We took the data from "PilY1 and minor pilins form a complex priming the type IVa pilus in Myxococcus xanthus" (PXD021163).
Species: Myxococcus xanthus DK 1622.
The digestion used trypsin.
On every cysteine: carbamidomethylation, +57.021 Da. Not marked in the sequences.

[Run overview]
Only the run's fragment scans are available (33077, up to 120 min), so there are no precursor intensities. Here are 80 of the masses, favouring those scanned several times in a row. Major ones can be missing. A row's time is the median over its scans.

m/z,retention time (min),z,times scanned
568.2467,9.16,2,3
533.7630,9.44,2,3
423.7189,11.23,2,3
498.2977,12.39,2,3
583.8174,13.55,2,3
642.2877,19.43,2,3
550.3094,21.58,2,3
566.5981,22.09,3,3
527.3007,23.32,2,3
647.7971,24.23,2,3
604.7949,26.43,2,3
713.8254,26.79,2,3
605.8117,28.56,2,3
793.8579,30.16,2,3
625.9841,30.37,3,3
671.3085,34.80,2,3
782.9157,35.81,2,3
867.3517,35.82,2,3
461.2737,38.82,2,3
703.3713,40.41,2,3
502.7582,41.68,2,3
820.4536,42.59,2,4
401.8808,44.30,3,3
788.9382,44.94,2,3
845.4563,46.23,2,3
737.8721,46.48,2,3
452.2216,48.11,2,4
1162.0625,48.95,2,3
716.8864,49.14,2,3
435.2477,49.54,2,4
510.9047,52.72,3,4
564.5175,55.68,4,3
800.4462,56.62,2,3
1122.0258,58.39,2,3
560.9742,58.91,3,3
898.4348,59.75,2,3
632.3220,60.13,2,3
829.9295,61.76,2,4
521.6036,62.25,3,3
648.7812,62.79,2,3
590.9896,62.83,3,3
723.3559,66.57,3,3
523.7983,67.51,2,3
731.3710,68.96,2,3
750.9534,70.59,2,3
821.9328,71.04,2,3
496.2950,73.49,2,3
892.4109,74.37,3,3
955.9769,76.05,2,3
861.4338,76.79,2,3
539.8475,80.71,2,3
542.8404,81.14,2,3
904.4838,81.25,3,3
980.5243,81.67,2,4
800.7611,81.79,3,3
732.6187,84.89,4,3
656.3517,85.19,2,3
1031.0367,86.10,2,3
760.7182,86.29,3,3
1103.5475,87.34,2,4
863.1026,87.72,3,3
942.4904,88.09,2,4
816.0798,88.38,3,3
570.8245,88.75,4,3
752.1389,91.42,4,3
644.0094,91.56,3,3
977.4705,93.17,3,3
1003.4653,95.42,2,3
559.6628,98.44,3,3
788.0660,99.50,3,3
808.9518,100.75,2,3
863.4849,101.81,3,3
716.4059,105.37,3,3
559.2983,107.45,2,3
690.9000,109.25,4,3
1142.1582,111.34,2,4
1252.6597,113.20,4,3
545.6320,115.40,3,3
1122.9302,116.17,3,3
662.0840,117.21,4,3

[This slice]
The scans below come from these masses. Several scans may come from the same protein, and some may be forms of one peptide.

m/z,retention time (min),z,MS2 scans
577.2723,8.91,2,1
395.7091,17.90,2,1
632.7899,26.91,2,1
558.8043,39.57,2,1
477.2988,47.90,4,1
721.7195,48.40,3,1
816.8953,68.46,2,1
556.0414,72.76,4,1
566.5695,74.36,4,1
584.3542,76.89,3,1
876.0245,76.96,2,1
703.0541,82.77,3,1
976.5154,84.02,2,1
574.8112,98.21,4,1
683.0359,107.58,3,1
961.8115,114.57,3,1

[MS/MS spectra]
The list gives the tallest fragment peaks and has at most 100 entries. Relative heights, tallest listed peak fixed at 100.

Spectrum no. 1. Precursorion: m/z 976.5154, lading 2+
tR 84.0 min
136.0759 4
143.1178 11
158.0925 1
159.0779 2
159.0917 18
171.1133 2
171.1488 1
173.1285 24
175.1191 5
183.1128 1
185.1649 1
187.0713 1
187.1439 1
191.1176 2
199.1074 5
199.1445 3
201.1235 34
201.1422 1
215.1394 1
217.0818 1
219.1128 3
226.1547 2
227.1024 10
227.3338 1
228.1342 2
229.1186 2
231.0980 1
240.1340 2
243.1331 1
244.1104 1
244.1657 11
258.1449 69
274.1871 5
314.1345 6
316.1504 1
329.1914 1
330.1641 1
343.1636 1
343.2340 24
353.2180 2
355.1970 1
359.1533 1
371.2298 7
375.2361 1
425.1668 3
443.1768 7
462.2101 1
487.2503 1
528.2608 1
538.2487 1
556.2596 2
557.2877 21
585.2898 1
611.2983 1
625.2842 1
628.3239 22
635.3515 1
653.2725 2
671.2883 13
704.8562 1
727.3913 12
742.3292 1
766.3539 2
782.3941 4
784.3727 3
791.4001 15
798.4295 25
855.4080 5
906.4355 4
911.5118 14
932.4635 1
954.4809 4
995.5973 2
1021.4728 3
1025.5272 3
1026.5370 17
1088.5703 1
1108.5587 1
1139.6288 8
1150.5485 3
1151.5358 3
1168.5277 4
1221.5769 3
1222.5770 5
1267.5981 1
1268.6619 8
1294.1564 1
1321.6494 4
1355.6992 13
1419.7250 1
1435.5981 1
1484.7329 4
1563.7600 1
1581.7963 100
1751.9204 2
Peak annotations:
y1 +R: 175.1191
y3 +GP: 329.1914
y5 +PM: 557.2877
y6 +A: 628.3239
y7 +V: 727.3913
y8 +A: 798.4295
y9 +I: 911.5118
y10 +D: 1026.5370
y11 +L: 1139.6288
y12 +E: 1268.6619
y13 +S: 1355.6992
y14 +E: 1484.7329
y15 +P: 1581.7963
y15++: 791.4001
b2 +TV: 201.1235
b3 +G: 258.1449
b4 +I: 371.2298
y1-NH3: 158.0925
y6-NH3: 611.2983
y15-H2O++: 782.3941
b2-H2O: 183.1128
b3-H2O: 240.1340
b4-H2O: 353.2180
a2: 173.1285
a4: 343.2340
internal GI-CO: 143.1178
internal GI: 171.1133
internal PE-CO: 199.1074
internal EL-CO: 215.1394
internal ES: 217.0818
internal PE: 227.1024
internal LD: 229.1186
internal EL: 243.1331
internal PES: 314.1345
internal SEL: 330.1641
internal PESE: 443.1768
internal PESEL: 556.2596
internal PESELD: 671.2883
Proposed sequence: TVGIPESELDIAVAPMGPR
Estimated probability: 0.99
Protein: CinA-like protein (MXAN_1438, Q1DCC8)
Probable second peptide in the scan: TATEQVVASMAEIEDVTR, 2+, precursor 975.47. Ions: y3 375.2361, y8 932.4635, y10 1150.5485, y11 1221.5769

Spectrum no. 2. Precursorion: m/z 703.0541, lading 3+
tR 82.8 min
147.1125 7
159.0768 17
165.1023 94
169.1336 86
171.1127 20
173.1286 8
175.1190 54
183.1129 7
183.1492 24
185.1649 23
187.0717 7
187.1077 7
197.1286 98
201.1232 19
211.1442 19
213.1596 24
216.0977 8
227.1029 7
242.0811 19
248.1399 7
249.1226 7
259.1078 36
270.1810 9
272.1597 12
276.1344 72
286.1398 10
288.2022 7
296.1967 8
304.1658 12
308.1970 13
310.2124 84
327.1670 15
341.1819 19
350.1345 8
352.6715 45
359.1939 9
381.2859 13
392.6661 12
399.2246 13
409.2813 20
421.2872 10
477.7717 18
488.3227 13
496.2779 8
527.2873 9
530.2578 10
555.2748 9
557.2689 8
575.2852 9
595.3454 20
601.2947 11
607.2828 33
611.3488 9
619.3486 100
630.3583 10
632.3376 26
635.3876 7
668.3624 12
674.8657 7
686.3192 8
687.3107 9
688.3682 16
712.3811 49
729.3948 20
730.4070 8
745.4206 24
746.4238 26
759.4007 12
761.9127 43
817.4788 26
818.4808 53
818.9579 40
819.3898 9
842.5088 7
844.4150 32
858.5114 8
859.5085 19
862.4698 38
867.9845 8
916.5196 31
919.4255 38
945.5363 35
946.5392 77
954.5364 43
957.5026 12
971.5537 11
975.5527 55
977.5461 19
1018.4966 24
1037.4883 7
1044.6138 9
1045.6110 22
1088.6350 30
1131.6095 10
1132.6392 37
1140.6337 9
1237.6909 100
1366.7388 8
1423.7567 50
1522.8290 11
Peak annotations:
y1 +R: 175.1190
y2 +L: 288.2022
y4 +SI: 488.3227
y7 +DTI: 817.4788
y8 +H: 954.5364
y8++: 477.7717
y10 +SV: 1140.6337
y11 +P: 1237.6909
y11++: 619.3486
y12 +E: 1366.7388
y13 +G: 1423.7567
y13++: 712.3811
y14 +V: 1522.8290
y14++: 761.9127
y16++ +VL: 867.9845
y17++ +P: 916.5196
y17+++: 611.3488
b2 +FQ: 276.1344
y12-H2O++: 674.8657
b2-NH3: 259.1078
a2: 248.1399
internal LVG: 270.1810
internal VGE: 286.1398
internal PVL: 310.2124
internal LVGE: 399.2246
internal PVLV: 409.2813
internal PVLVGE: 595.3454
Proposed sequence: FQPVLVGEPSVHDTISILR
Estimated probability: 0.99
Protein: Chaperone protein ClpB (clpB, Q1D277)
Probable second peptide in the scan: TGLSVSLLSQIER, 2+, precursor 701.90. Ions: b2 159.0768, b3 272.1597, b4 359.1939, y5 632.3376, y6 745.4206, y8 945.5363

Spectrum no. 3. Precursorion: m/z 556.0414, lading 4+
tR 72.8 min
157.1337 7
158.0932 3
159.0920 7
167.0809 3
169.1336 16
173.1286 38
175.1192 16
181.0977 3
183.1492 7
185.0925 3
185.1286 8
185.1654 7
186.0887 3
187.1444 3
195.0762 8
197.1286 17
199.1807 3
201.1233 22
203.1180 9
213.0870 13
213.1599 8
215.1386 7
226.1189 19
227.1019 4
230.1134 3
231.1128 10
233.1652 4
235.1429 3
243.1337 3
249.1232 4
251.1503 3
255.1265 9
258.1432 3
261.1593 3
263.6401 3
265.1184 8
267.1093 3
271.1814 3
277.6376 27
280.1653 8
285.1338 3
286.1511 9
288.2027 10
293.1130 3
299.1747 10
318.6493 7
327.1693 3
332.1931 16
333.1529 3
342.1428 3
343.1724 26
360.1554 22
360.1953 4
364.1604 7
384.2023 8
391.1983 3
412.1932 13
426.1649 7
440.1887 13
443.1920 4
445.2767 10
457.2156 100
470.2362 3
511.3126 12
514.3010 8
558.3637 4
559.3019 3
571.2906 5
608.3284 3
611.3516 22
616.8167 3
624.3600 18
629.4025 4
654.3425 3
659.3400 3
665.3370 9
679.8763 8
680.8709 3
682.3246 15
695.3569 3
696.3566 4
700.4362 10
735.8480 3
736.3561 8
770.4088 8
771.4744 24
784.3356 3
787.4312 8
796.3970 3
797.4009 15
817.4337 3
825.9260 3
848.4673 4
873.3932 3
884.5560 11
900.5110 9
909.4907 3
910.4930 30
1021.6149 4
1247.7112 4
Peak annotations:
y3 +GQK: 332.1931
y4 +L: 445.2767
y5 +L: 558.3637
y6 +A: 629.4025
y7 +A: 700.4362
y8 +A: 771.4744
y9 +L: 884.5560
y10 +H: 1021.6149
y10++: 511.3126
y12 +PE: 1247.7112
y12++: 624.3600
y14++ +YE: 770.4088
y18+++: 665.3370
b3 +RAD: 343.1724
b4 +N: 457.2156
b5++ +P: 277.6376
b6 +Q: 682.3246
y2-NH3: 258.1432
y13-H2O++: 679.8763
y15-NH3++: 825.9260
b4-NH3: 440.1887
b6-NH3++: 333.1529
internal PEH: 364.1604
Proposed sequence: RADNPQYEPEHLAAALLGQK
Estimated probability: 0.99
Protein: Chaperone protein ClpB (clpB, Q1D277)

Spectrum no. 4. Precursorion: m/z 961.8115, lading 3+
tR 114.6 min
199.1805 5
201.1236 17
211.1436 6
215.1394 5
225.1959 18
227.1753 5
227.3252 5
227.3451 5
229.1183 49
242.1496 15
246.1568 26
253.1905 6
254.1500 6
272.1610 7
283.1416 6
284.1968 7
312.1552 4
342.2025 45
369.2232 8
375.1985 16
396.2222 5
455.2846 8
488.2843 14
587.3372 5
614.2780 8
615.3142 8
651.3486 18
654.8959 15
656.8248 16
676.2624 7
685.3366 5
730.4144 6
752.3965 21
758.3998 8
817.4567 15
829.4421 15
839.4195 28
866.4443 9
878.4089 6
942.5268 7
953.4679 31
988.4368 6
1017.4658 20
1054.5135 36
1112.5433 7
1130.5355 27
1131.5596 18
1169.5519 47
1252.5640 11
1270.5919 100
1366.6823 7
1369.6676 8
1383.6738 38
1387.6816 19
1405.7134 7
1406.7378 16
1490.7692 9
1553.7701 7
Peak annotations:
y2 +AR: 246.1568
y3 +E: 375.1985
y4 +L: 488.2843
y5 +Y: 651.3486
y6 +T: 752.3965
y7 +S: 839.4195
y8 +N: 953.4679
y9 +T: 1054.5135
y10 +D: 1169.5519
y11 +T: 1270.5919
y12 +I: 1383.6738
y14 +GL: 1553.7701
b2 +VE: 229.1183
b3 +L: 342.2025
b4 +L: 455.2846
b5 +C: 615.3142
b9: 1017.4658
b10 +L: 1130.5355
b13 +VTG: 1387.6816
y11-H2O: 1252.5640
b10-H2O: 1112.5433
b13-H2O: 1369.6676
a2: 201.1236
internal LL-CO: 199.1805
internal IT: 215.1394
internal LL: 227.1753
internal TGL-H2O: 254.1500
internal TGL: 272.1610
internal GLI: 284.1968
Proposed sequence: VELLCTGDELVTGLITDTNSTYLEAR
Estimated probability: 0.99
Protein: CinA-like protein (MXAN_1438, Q1DCC8)

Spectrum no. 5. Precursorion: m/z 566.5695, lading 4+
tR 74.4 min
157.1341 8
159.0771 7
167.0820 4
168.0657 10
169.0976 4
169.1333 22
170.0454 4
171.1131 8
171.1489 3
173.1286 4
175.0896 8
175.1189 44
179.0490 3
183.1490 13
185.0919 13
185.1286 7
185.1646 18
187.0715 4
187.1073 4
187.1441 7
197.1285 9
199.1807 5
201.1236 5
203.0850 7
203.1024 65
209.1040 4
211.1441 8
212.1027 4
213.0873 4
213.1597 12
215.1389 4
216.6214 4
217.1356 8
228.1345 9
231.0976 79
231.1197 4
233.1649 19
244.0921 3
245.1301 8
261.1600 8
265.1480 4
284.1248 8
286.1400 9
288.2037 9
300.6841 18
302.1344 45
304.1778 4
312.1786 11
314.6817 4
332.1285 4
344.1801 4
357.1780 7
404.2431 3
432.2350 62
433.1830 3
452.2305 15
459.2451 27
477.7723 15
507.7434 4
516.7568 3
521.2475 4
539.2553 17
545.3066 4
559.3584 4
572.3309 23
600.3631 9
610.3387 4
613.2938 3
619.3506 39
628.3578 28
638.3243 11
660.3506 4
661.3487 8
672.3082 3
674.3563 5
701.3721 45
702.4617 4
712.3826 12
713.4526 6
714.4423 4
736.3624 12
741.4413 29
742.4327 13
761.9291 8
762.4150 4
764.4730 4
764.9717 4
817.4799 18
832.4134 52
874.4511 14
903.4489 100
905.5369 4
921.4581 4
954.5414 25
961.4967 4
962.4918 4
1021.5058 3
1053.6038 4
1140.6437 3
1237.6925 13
Against scan 2, the neutral mass is about 156.11 Da heavier. Recurring here: that scan's y2, y7, y8, y8++, y10, y11, y11++ and y13++. Shifted by that mass: scan 2's b2 to 432.2350 (b3 here).
Peak annotations:
y1 +R: 175.1189
y2 +L: 288.2037
y7: 817.4799
y8 +H: 954.5414
y8++: 477.7723
y9 +V: 1053.6038
y10 +S: 1140.6437
y11 +P: 1237.6925
y11++: 619.3506
y13++ +GE: 712.3826
b2 +RF: 304.1778
b3 +Q: 432.2350
b3++: 216.6214
b4++ +P: 265.1480
b5 +V: 628.3578
b5++: 314.6817
b6 +L: 741.4413
a3: 404.2431
a5: 600.3631
internal GEP: 284.1248
internal VGE: 286.1400
Proposed sequence: RFQPVLVGEPSVHDTISILR
Estimated probability: 0.99
Protein: Chaperone protein ClpB (clpB, Q1D277)

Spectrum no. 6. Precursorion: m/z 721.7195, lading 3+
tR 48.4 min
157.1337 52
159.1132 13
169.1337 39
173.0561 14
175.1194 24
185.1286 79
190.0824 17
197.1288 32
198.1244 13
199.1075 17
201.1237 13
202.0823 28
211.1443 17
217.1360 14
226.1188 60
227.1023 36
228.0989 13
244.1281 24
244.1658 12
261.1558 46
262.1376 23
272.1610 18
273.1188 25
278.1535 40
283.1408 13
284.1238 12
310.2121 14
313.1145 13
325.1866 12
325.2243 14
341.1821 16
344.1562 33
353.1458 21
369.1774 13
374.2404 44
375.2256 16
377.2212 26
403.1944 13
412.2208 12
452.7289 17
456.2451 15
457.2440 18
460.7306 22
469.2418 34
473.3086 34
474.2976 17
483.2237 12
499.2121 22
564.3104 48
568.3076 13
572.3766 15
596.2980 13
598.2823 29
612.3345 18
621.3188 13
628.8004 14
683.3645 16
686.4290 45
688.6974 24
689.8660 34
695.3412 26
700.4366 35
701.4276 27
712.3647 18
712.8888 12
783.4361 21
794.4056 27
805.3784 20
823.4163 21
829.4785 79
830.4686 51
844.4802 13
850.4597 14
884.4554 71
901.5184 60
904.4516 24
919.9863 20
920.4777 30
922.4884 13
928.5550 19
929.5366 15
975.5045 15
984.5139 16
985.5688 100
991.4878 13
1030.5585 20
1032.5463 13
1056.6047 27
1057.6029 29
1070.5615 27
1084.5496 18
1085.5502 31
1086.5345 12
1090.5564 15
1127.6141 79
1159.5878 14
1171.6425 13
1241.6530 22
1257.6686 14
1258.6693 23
Peak annotations:
y2 +MK: 278.1535
y3 +V: 377.2212
y6 +PLV: 686.4290
y9 +GSA: 901.5184
y10 +E: 1030.5585
y11 +P: 1127.6141
y11++: 564.3104
y12 +N: 1241.6530
y15++ +PVK: 783.4361
y18++ +GSE: 919.9863
y20++ +PQ: 1032.5463
y20+++: 688.6974
b2 +VP: 197.1288
b3 +Q: 325.1866
b5 +GS: 469.2418
b6 +E: 598.2823
b7 +P: 695.3412
b8 +V: 794.4056
b9 +K: 922.4884
y12-H2O++: 612.3345
y19-NH3++: 975.5045
a2: 169.1337
internal QGS: 273.1188
internal PQG: 283.1408
internal PEG: 284.1238
internal PLV: 310.2121
internal PVK: 325.2243
internal PQGSE: 499.2121
Proposed sequence: VPQGSEPVKNPEGSAPLVVMK
Estimated probability: 0.99
Protein: CinA-like protein (MXAN_1438, Q1DCC8)
Probable second peptide in the scan: IASNAGVEGAVVINK, 2+, precursor 721.40. Ions: b2 185.1286, y2 261.1558, b3 272.1610, y3 374.2404, b5 457.2440, y4 473.3086, y5 572.3766, y7 700.4366, y8 829.4785, y10 985.5688, y11 1056.6047

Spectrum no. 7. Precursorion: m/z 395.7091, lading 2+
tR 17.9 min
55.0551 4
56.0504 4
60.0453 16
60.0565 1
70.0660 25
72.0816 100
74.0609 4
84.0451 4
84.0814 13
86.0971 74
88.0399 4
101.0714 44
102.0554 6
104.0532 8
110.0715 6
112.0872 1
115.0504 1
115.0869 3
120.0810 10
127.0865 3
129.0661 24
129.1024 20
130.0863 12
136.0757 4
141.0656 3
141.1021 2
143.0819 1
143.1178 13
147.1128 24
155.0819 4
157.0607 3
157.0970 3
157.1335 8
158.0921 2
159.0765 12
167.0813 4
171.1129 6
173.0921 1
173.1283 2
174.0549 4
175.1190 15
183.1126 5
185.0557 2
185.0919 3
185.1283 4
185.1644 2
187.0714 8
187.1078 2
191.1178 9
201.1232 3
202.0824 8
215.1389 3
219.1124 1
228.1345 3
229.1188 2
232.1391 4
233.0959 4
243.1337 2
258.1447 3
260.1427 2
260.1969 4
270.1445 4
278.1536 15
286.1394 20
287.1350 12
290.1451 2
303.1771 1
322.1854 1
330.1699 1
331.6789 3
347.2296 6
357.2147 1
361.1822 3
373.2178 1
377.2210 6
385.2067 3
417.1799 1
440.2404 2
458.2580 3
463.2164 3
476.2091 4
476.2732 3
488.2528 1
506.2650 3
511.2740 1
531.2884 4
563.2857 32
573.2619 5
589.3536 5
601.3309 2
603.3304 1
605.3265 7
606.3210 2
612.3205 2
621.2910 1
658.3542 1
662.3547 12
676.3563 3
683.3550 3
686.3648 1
Peak annotations:
y1 +K: 147.1128
y2 +M: 278.1536
y3 +V: 377.2210
y4 +E: 506.2650
y5 +G: 563.2857
y6 +V: 662.3547
y6++: 331.6789
b2 +GA: 129.0661
b3 +V: 228.1345
y1-H2O: 129.1024
y1-NH3: 130.0863
y2-H2O: 260.1427
y4-H2O: 488.2528
a2: 101.0714
internal VGE: 286.1394
internal VGEV: 385.2067
internal GEVM: 417.1799
Imm-V: 72.0816
Imm-E-H2O: 84.0451
Imm-K-NH3: 84.0814
Imm-E: 102.0554
Imm-M: 104.0532
Proposed sequence: GAVGEVMK
Estimated probability: 0.99
Protein: Chaperone protein ClpB (clpB, Q1D277)

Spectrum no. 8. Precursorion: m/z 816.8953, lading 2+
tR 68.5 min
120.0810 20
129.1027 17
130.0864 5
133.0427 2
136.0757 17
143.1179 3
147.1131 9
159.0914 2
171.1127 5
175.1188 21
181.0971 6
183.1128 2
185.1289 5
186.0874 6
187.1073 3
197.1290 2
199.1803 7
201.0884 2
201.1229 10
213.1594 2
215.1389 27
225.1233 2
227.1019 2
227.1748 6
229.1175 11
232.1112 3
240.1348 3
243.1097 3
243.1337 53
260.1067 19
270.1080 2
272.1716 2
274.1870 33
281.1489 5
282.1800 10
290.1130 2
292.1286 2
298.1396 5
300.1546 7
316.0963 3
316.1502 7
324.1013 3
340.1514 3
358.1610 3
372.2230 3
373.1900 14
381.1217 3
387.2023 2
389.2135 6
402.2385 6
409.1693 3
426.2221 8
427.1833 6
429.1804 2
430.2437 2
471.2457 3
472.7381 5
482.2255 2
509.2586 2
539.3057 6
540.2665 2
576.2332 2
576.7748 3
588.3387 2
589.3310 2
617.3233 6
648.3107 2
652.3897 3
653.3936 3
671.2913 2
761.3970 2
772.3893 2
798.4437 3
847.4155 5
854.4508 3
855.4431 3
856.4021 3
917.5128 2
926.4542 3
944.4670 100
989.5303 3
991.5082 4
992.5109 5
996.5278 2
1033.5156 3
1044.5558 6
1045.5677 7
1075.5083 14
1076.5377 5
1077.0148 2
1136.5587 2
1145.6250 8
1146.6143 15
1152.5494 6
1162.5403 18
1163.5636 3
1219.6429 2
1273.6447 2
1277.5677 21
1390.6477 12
Peak annotations:
y1 +R: 175.1188
y2 +V: 274.1870
y3 +D: 389.2135
y5 +LD: 617.3233
y7 +TE: 847.4155
y8 +P: 944.4670
y8++: 472.7381
y9 +M: 1075.5083
y10 +S: 1162.5403
y11 +D: 1277.5677
y12 +I: 1390.6477
b2 +IE: 243.1337
b4 +ID: 471.2457
y8-H2O: 926.4542
b2-H2O: 225.1233
b5-H2O: 540.2665
a2: 215.1389
internal ID-CO: 201.1229
internal ID: 229.1175
internal IDS-H2O: 298.1396
internal IDS: 316.1502
internal EID-H2O: 340.1514
internal EID: 358.1610
internal PTELDD: 671.2913
Proposed sequence: IEIDSMPTELDDVR
Estimated probability: 0.99
Protein: Chaperone protein ClpB (clpB, Q1D277)

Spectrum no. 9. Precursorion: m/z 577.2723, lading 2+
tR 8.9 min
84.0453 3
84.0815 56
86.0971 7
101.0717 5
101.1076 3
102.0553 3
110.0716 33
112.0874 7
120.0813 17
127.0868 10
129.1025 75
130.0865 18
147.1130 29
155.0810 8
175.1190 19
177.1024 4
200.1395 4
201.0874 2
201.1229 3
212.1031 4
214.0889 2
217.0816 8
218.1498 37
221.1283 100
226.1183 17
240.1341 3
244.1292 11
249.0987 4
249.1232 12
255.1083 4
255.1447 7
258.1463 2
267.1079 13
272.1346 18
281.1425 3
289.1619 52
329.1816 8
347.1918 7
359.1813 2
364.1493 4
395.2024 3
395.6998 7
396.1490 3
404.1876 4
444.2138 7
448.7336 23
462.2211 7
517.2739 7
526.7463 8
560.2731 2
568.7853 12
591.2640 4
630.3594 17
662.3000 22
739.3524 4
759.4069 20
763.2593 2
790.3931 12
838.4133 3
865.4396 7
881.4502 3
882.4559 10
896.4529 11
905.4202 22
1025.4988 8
Peak annotations:
y1 +K: 147.1130
y2 +A: 218.1498
y3 +E: 347.1918
y4 +D: 462.2211
y5 +E: 591.2640
y6 +A: 662.3000
y7 +K: 790.3931
y7++: 395.6998
y8 +D: 905.4202
y9++ +F: 526.7463
b2 +TF: 249.1232
b3 +D: 364.1493
y1-H2O: 129.1025
y1-NH3: 130.0865
y2-H2O: 200.1395
y2-NH3: 201.1229
y3-H2O: 329.1816
y4-H2O: 444.2138
a2: 221.1283
Imm-E-H2O: 84.0453
Imm-K-NH3: 84.0815
Imm-K: 101.1076
Imm-E: 102.0553
Imm-F: 120.0813
Proposed sequence: TFDKAEDEAK
Estimated probability: 0.99
Protein: Chaperone protein ClpB (clpB, Q1D277)

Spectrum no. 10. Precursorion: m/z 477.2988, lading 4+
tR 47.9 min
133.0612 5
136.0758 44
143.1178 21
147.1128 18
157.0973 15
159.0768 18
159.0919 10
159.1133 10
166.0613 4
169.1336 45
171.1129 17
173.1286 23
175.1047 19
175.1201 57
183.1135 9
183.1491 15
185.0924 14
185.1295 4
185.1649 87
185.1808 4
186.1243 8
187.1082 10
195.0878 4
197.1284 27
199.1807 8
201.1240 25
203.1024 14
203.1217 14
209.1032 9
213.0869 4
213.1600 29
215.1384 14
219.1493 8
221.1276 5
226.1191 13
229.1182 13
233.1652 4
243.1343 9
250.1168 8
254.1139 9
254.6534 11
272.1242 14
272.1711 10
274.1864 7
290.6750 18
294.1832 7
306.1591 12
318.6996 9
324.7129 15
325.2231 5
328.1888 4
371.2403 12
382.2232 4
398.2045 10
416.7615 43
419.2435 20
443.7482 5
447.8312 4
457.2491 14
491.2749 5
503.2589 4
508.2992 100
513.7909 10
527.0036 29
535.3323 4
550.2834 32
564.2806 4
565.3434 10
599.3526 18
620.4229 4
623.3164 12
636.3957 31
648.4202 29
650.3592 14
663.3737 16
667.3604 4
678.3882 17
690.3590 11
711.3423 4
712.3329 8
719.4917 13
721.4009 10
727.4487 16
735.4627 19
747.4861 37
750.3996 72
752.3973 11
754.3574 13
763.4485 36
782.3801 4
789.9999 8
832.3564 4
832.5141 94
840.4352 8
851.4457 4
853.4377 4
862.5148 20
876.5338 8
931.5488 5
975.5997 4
Peak annotations:
y1 +R: 175.1201
y2 +V: 274.1864
y4 +PH: 508.2992
y4++: 254.6534
y5 +K: 636.3957
y5++: 318.6996
y6 +V: 735.4627
y7 +P: 832.5141
y7++: 416.7615
y14++: 789.9999
y14+++: 527.0036
y15+++ +D: 565.3434
b2 +VL: 213.1600
b3 +D: 328.1888
b8: 862.5148
b9 +L: 975.5997
y4-NH3: 491.2749
a2: 185.1649
internal PVK: 325.2231
internal PARPI: 535.3323
internal PARPIL: 648.4202
Proposed sequence: VLDPARPILVPVKPHVR
Estimated probability: 0.99
Protein: non-specific protein-tyrosine kinase (MXAN_1025, Q1DDI7)

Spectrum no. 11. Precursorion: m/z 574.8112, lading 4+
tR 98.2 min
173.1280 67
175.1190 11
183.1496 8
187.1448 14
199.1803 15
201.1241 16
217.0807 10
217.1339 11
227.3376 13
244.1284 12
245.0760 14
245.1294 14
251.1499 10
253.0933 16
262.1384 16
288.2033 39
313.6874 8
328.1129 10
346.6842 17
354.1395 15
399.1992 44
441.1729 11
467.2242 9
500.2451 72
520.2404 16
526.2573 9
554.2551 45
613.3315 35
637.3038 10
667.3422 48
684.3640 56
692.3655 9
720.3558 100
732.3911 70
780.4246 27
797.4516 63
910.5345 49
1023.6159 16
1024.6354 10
Peak annotations:
y2 +DK: 262.1384
y3 +H: 399.1992
y4 +T: 500.2451
y5 +L: 613.3315
y6 +A: 684.3640
y7 +L: 797.4516
y8 +L: 910.5345
y9 +L: 1023.6159
y13++: 732.3911
b2 +SL: 201.1241
b6: 720.3558
b11++: 637.3038
y2-H2O: 244.1284
y6-NH3: 667.3422
y7-NH3: 780.4246
a2: 173.1280
internal SE: 217.0807
internal DE: 245.0760
internal HL: 251.1499
internal HD: 253.0933
internal SEH: 354.1395
internal SSEH: 441.1729
internal SEHL: 467.2242
internal KDEF: 520.2404
Proposed sequence: SLKDEFISSEHLLLALTHDK
Estimated probability: 0.99
Protein: Chaperone protein ClpB (clpB, Q1D277)

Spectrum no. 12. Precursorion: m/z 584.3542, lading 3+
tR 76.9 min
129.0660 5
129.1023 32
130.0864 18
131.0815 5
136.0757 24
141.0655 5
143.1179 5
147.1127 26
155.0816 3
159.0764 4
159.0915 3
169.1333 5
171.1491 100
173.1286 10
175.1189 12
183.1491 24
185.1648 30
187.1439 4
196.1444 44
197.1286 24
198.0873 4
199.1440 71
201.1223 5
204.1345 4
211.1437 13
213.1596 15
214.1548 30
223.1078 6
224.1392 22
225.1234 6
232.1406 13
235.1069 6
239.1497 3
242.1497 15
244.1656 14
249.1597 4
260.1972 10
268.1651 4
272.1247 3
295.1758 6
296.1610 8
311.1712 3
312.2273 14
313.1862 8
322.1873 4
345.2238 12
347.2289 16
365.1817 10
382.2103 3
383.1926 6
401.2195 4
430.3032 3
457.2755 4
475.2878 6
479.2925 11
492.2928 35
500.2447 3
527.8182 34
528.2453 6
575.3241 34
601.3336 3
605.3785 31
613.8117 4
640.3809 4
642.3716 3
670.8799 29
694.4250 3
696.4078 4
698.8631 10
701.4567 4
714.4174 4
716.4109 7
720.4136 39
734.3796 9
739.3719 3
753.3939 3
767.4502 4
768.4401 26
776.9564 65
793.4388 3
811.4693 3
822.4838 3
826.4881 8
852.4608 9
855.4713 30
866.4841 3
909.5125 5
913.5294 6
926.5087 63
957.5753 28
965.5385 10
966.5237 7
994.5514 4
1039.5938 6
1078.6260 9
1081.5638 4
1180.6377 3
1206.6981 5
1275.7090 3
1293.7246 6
Peak annotations:
y1 +K: 147.1127
y2 +L: 260.1972
y3 +S: 347.2289
y4 +Q: 475.2878
y6 +II: 701.4567
y8 +PD: 913.5294
y8++: 457.2755
y11++ +DVR: 642.3716
y12++ +G: 670.8799
y13++ +V: 720.4136
y14++ +L: 776.9564
y15++ +V: 826.4881
b2 +VV: 199.1440
b3 +L: 312.2273
y1-H2O: 129.1023
y1-NH3: 130.0864
y14-NH3++: 768.4401
a2: 171.1491
internal VGD: 272.1247
Proposed sequence: VVLVGDVRPDIIQSLK
Estimated probability: 0.99
Protein: CinA-like protein (MXAN_1438, Q1DCC8)
Probable second peptide in the scan: QLASYLFLGR, 2+, precursor 584.33. Ions: y1 175.1189, y2 232.1406, b2 242.1497, b3 313.1862, y3 345.2238, y4 492.2928, y5 605.3785, y7 855.4713, y8 926.5087, y9 1039.5938

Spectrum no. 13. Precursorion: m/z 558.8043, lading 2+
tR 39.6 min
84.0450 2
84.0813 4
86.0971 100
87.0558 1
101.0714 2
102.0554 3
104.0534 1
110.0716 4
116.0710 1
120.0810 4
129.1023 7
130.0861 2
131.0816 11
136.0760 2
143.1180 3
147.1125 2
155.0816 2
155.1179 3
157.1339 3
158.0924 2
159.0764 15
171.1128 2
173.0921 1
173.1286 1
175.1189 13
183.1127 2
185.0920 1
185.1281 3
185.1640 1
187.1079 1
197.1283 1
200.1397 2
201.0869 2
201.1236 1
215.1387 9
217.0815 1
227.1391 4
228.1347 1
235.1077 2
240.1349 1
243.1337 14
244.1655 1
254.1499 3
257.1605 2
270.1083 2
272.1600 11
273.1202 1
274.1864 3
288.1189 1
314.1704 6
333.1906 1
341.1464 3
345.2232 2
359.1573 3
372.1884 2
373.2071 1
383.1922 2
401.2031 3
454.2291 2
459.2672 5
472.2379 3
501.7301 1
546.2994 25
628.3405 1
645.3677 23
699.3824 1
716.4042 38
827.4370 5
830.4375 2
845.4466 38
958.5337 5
Peak annotations:
y1 +R: 175.1189
y2 +V: 274.1864
y3 +A: 345.2232
y4 +N: 459.2672
y5 +S: 546.2994
y6 +V: 645.3677
y7 +A: 716.4042
y8 +E: 845.4466
y9 +I: 958.5337
b2 +SA: 159.0764
b3 +I: 272.1600
b4 +E: 401.2031
b5 +A: 472.2379
y1-NH3: 158.0924
y2-NH3: 257.1605
y6-NH3: 628.3405
y7-NH3: 699.3824
y8-H2O: 827.4370
b3-H2O: 254.1499
b4-H2O: 383.1922
b5-H2O: 454.2291
a2: 131.0816
a3: 244.1655
a4: 373.2071
internal AV-CO: 143.1180
internal AI-CO: 157.1339
internal AV: 171.1128
internal EA-CO: 173.0921
internal AI: 185.1281
internal VS: 187.1079
internal EA: 201.0869
internal IE-CO: 215.1387
internal IE: 243.1337
internal SNA: 273.1202
internal AIE: 314.1704
internal AVSN: 372.1884
Imm-E-H2O: 84.0450
Imm-L/I: 86.0971
Imm-N: 87.0558
Imm-E: 102.0554
Proposed sequence: SAIEAVSNAVR
Estimated probability: 0.99
Protein: Chaperone protein ClpB (clpB, Q1D277)

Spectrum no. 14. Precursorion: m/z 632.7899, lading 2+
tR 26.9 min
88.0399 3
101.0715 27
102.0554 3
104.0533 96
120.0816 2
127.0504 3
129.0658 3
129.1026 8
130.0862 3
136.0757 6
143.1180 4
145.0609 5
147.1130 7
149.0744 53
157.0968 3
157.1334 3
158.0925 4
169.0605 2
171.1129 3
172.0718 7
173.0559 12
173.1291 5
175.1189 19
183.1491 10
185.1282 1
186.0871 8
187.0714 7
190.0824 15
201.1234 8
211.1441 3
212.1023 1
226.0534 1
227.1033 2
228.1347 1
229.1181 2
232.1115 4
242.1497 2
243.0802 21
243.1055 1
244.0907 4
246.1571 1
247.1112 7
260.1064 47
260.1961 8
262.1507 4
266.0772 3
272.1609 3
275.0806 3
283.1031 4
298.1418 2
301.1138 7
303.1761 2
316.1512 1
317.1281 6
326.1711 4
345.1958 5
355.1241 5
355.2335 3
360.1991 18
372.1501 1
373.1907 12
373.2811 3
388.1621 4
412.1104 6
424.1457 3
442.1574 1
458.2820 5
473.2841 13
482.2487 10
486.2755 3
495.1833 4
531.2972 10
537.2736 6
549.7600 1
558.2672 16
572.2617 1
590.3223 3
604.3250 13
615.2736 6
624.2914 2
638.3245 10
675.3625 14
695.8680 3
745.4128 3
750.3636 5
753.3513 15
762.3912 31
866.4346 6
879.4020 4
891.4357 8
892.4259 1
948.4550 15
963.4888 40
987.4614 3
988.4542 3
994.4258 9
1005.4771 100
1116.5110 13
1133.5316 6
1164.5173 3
Peak annotations:
y1 +R: 175.1189
y2 +Q: 303.1761
y3 +G: 360.1991
y4 +L: 473.2841
y5 +M: 604.3250
y6 +A: 675.3625
y7 +S: 762.3912
y8 +E: 891.4357
y9 +G: 948.4550
y10 +G: 1005.4771
y11 +Q: 1133.5316
b2 +MQ: 260.1064
b3 +G: 317.1281
y1-NH3: 158.0925
y7-NH3++: 373.1907
y10-H2O: 987.4614
y10-NH3: 988.4542
y11-NH3: 1116.5110
y11-H2O++: 558.2672
b2-NH3: 243.0802
a2: 232.1115
internal LG-CO: 143.1180
internal GE-H2O: 169.0605
internal LG: 171.1129
internal QG: 186.0871
internal GE: 187.0714
internal GGE: 244.0907
internal QGGE: 372.1501
Imm-Q: 101.0715
Imm-E: 102.0554
Imm-M: 104.0533
Proposed sequence: MQGGESAMLGQR
Estimated probability: 0.99
Protein: Chaperone protein ClpB (clpB, Q1D277)

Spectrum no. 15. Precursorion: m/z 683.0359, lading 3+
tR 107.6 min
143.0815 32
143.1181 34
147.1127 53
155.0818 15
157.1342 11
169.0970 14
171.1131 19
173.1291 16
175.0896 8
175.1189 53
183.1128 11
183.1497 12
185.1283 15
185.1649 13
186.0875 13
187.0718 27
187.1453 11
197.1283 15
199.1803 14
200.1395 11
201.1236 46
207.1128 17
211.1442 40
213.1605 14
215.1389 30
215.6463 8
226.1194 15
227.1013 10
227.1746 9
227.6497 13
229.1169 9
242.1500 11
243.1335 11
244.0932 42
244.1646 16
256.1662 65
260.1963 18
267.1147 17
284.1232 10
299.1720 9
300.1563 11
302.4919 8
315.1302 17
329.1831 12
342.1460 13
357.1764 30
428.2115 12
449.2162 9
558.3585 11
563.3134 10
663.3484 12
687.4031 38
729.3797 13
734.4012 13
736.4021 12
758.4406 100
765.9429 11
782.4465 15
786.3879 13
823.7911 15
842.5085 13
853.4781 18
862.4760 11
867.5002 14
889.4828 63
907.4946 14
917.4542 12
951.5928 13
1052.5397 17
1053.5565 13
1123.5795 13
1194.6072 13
Peak annotations:
y1 +K: 147.1127
y2 +L: 260.1963
y5 +NLA: 558.3585
y6 +E: 687.4031
y7 +A: 758.4406
y8 +M: 889.4828
y9 +Y: 1052.5397
y10 +A: 1123.5795
y11 +A: 1194.6072
b2 +AA: 143.0815
b3 +L: 256.1662
b8: 782.4465
b9 +A: 853.4781
b10-NH3: 907.4946
internal VAA: 242.1500
internal LAN: 299.1720
internal EVA: 300.1563
internal ANE: 315.1302
internal ENL: 357.1764
internal LANE: 428.2115
Proposed sequence: AALLANEVAAAYMAENLALK
Estimated probability: 0.99
Protein: non-specific protein-tyrosine kinase (MXAN_1025, Q1DDI7)

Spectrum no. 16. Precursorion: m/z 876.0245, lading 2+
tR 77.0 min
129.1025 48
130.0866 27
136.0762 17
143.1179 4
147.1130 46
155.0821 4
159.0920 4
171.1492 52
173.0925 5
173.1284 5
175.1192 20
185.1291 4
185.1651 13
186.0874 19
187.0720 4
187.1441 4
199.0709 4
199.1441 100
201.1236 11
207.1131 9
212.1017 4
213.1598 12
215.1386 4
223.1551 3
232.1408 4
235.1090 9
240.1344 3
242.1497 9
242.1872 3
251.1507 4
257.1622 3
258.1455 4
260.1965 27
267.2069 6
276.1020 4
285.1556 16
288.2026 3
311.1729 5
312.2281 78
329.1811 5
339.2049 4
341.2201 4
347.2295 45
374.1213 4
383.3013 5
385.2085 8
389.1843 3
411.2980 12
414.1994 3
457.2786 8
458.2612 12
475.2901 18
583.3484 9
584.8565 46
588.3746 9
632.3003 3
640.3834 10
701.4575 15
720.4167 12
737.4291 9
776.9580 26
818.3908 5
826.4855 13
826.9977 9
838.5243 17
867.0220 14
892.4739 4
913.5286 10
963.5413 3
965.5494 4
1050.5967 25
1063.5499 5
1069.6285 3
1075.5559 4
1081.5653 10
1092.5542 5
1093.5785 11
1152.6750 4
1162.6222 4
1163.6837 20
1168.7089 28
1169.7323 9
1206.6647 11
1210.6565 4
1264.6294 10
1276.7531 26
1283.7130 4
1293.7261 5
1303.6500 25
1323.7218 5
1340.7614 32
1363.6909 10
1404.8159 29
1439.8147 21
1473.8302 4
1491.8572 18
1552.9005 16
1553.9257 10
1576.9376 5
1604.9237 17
The same neutral mass as scan 12, at another charge and at about the same time. The peaks in common include that scan's y3, y4, y6, y8, y8++, y13++, y14++ and y15++.
Peak annotations:
y1 +K: 147.1130
y2 +L: 260.1965
y3 +S: 347.2295
y4 +Q: 475.2901
y5 +I: 588.3746
y6 +I: 701.4575
y8 +PD: 913.5286
y8++: 457.2786
y9 +R: 1069.6285
y10 +V: 1168.7089
y10++: 584.8565
y11 +D: 1283.7130
y12 +G: 1340.7614
y13 +V: 1439.8147
y13++: 720.4167
y14 +L: 1552.9005
y14++: 776.9580
y15++ +V: 826.4855
b2 +VV: 199.1441
b3 +L: 312.2281
b4 +V: 411.2980
b6 +GD: 583.3484
b8 +VR: 838.5243
b10 +PD: 1050.5967
b11 +I: 1163.6837
b12 +I: 1276.7531
b13 +Q: 1404.8159
b14 +S: 1491.8572
b15 +L: 1604.9237
y1-H2O: 129.1025
y1-NH3: 130.0866
y2-H2O: 242.1872
y4-NH3: 458.2612
y12-NH3: 1323.7218
b14-H2O: 1473.8302
b14-H2O++: 737.4291
a2: 171.1492
a4: 383.3013
a15: 1576.9376
p-H2O++: 867.0220
internal SL-CO: 173.1284
internal VL-CO: 185.1651
internal SL: 201.1236
internal VL: 213.1598
internal IQ: 242.1497
internal IQS-H2O: 311.1729
internal IQS: 329.1811
internal LVGD: 385.2085
Proposed sequence: VVLVGDVRPDIIQSLK
Estimated probability: 0.99
Protein: CinA-like protein (MXAN_1438, Q1DCC8)

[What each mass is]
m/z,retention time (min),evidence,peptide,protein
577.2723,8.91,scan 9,TFDKAEDEAK,clpB
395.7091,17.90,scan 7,GAVGEVMK,clpB
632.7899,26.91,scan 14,MQGGESAMLGQR,clpB
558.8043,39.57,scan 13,SAIEAVSNAVR,clpB
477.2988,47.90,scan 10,VLDPARPILVPVKPHVR,non-specific protein-tyrosine kinase (Q1DDI7)
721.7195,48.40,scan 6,VPQGSEPVKNPEGSAPLVVMK,MXAN_1438
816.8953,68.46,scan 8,IEIDSMPTELDDVR,clpB
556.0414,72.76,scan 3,RADNPQYEPEHLAAALLGQK,clpB
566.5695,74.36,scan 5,RFQPVLVGEPSVHDTISILR,clpB
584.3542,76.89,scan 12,VVLVGDVRPDIIQSLK,MXAN_1438
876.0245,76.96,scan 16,VVLVGDVRPDIIQSLK,MXAN_1438
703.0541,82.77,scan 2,FQPVLVGEPSVHDTISILR,clpB
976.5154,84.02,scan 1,TVGIPESELDIAVAPMGPR,MXAN_1438
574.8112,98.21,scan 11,SLKDEFISSEHLLLALTHDK,clpB
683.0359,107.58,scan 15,AALLANEVAAAYMAENLALK,non-specific protein-tyrosine kinase (Q1DDI7)
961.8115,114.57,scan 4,VELLCTGDELVTGLITDTNSTYLEAR,MXAN_1438

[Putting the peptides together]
- Scans 1, 4, 6, 12 and 16: 4 peptides of CinA-like protein (MXAN_1438, Q1DCC8). These scans cover residues 3-28, 39-54, 120-140 and 188-206 of its 421 residues.
- Scans 2, 3, 5, 7, 8, 9, 11, 13 and 14: 9 peptides of Chaperone protein ClpB (clpB, Q1D277). These scans cover residues 23-42, 74-85, 89-126, 331-350, 402-415 and 577-587 of its 874 residues.
- Scans 10 and 15: 2 peptides of non-specific protein-tyrosine kinase (MXAN_1025, Q1DDI7). These scans cover residues 154-173 and 401-417 of its 710 residues.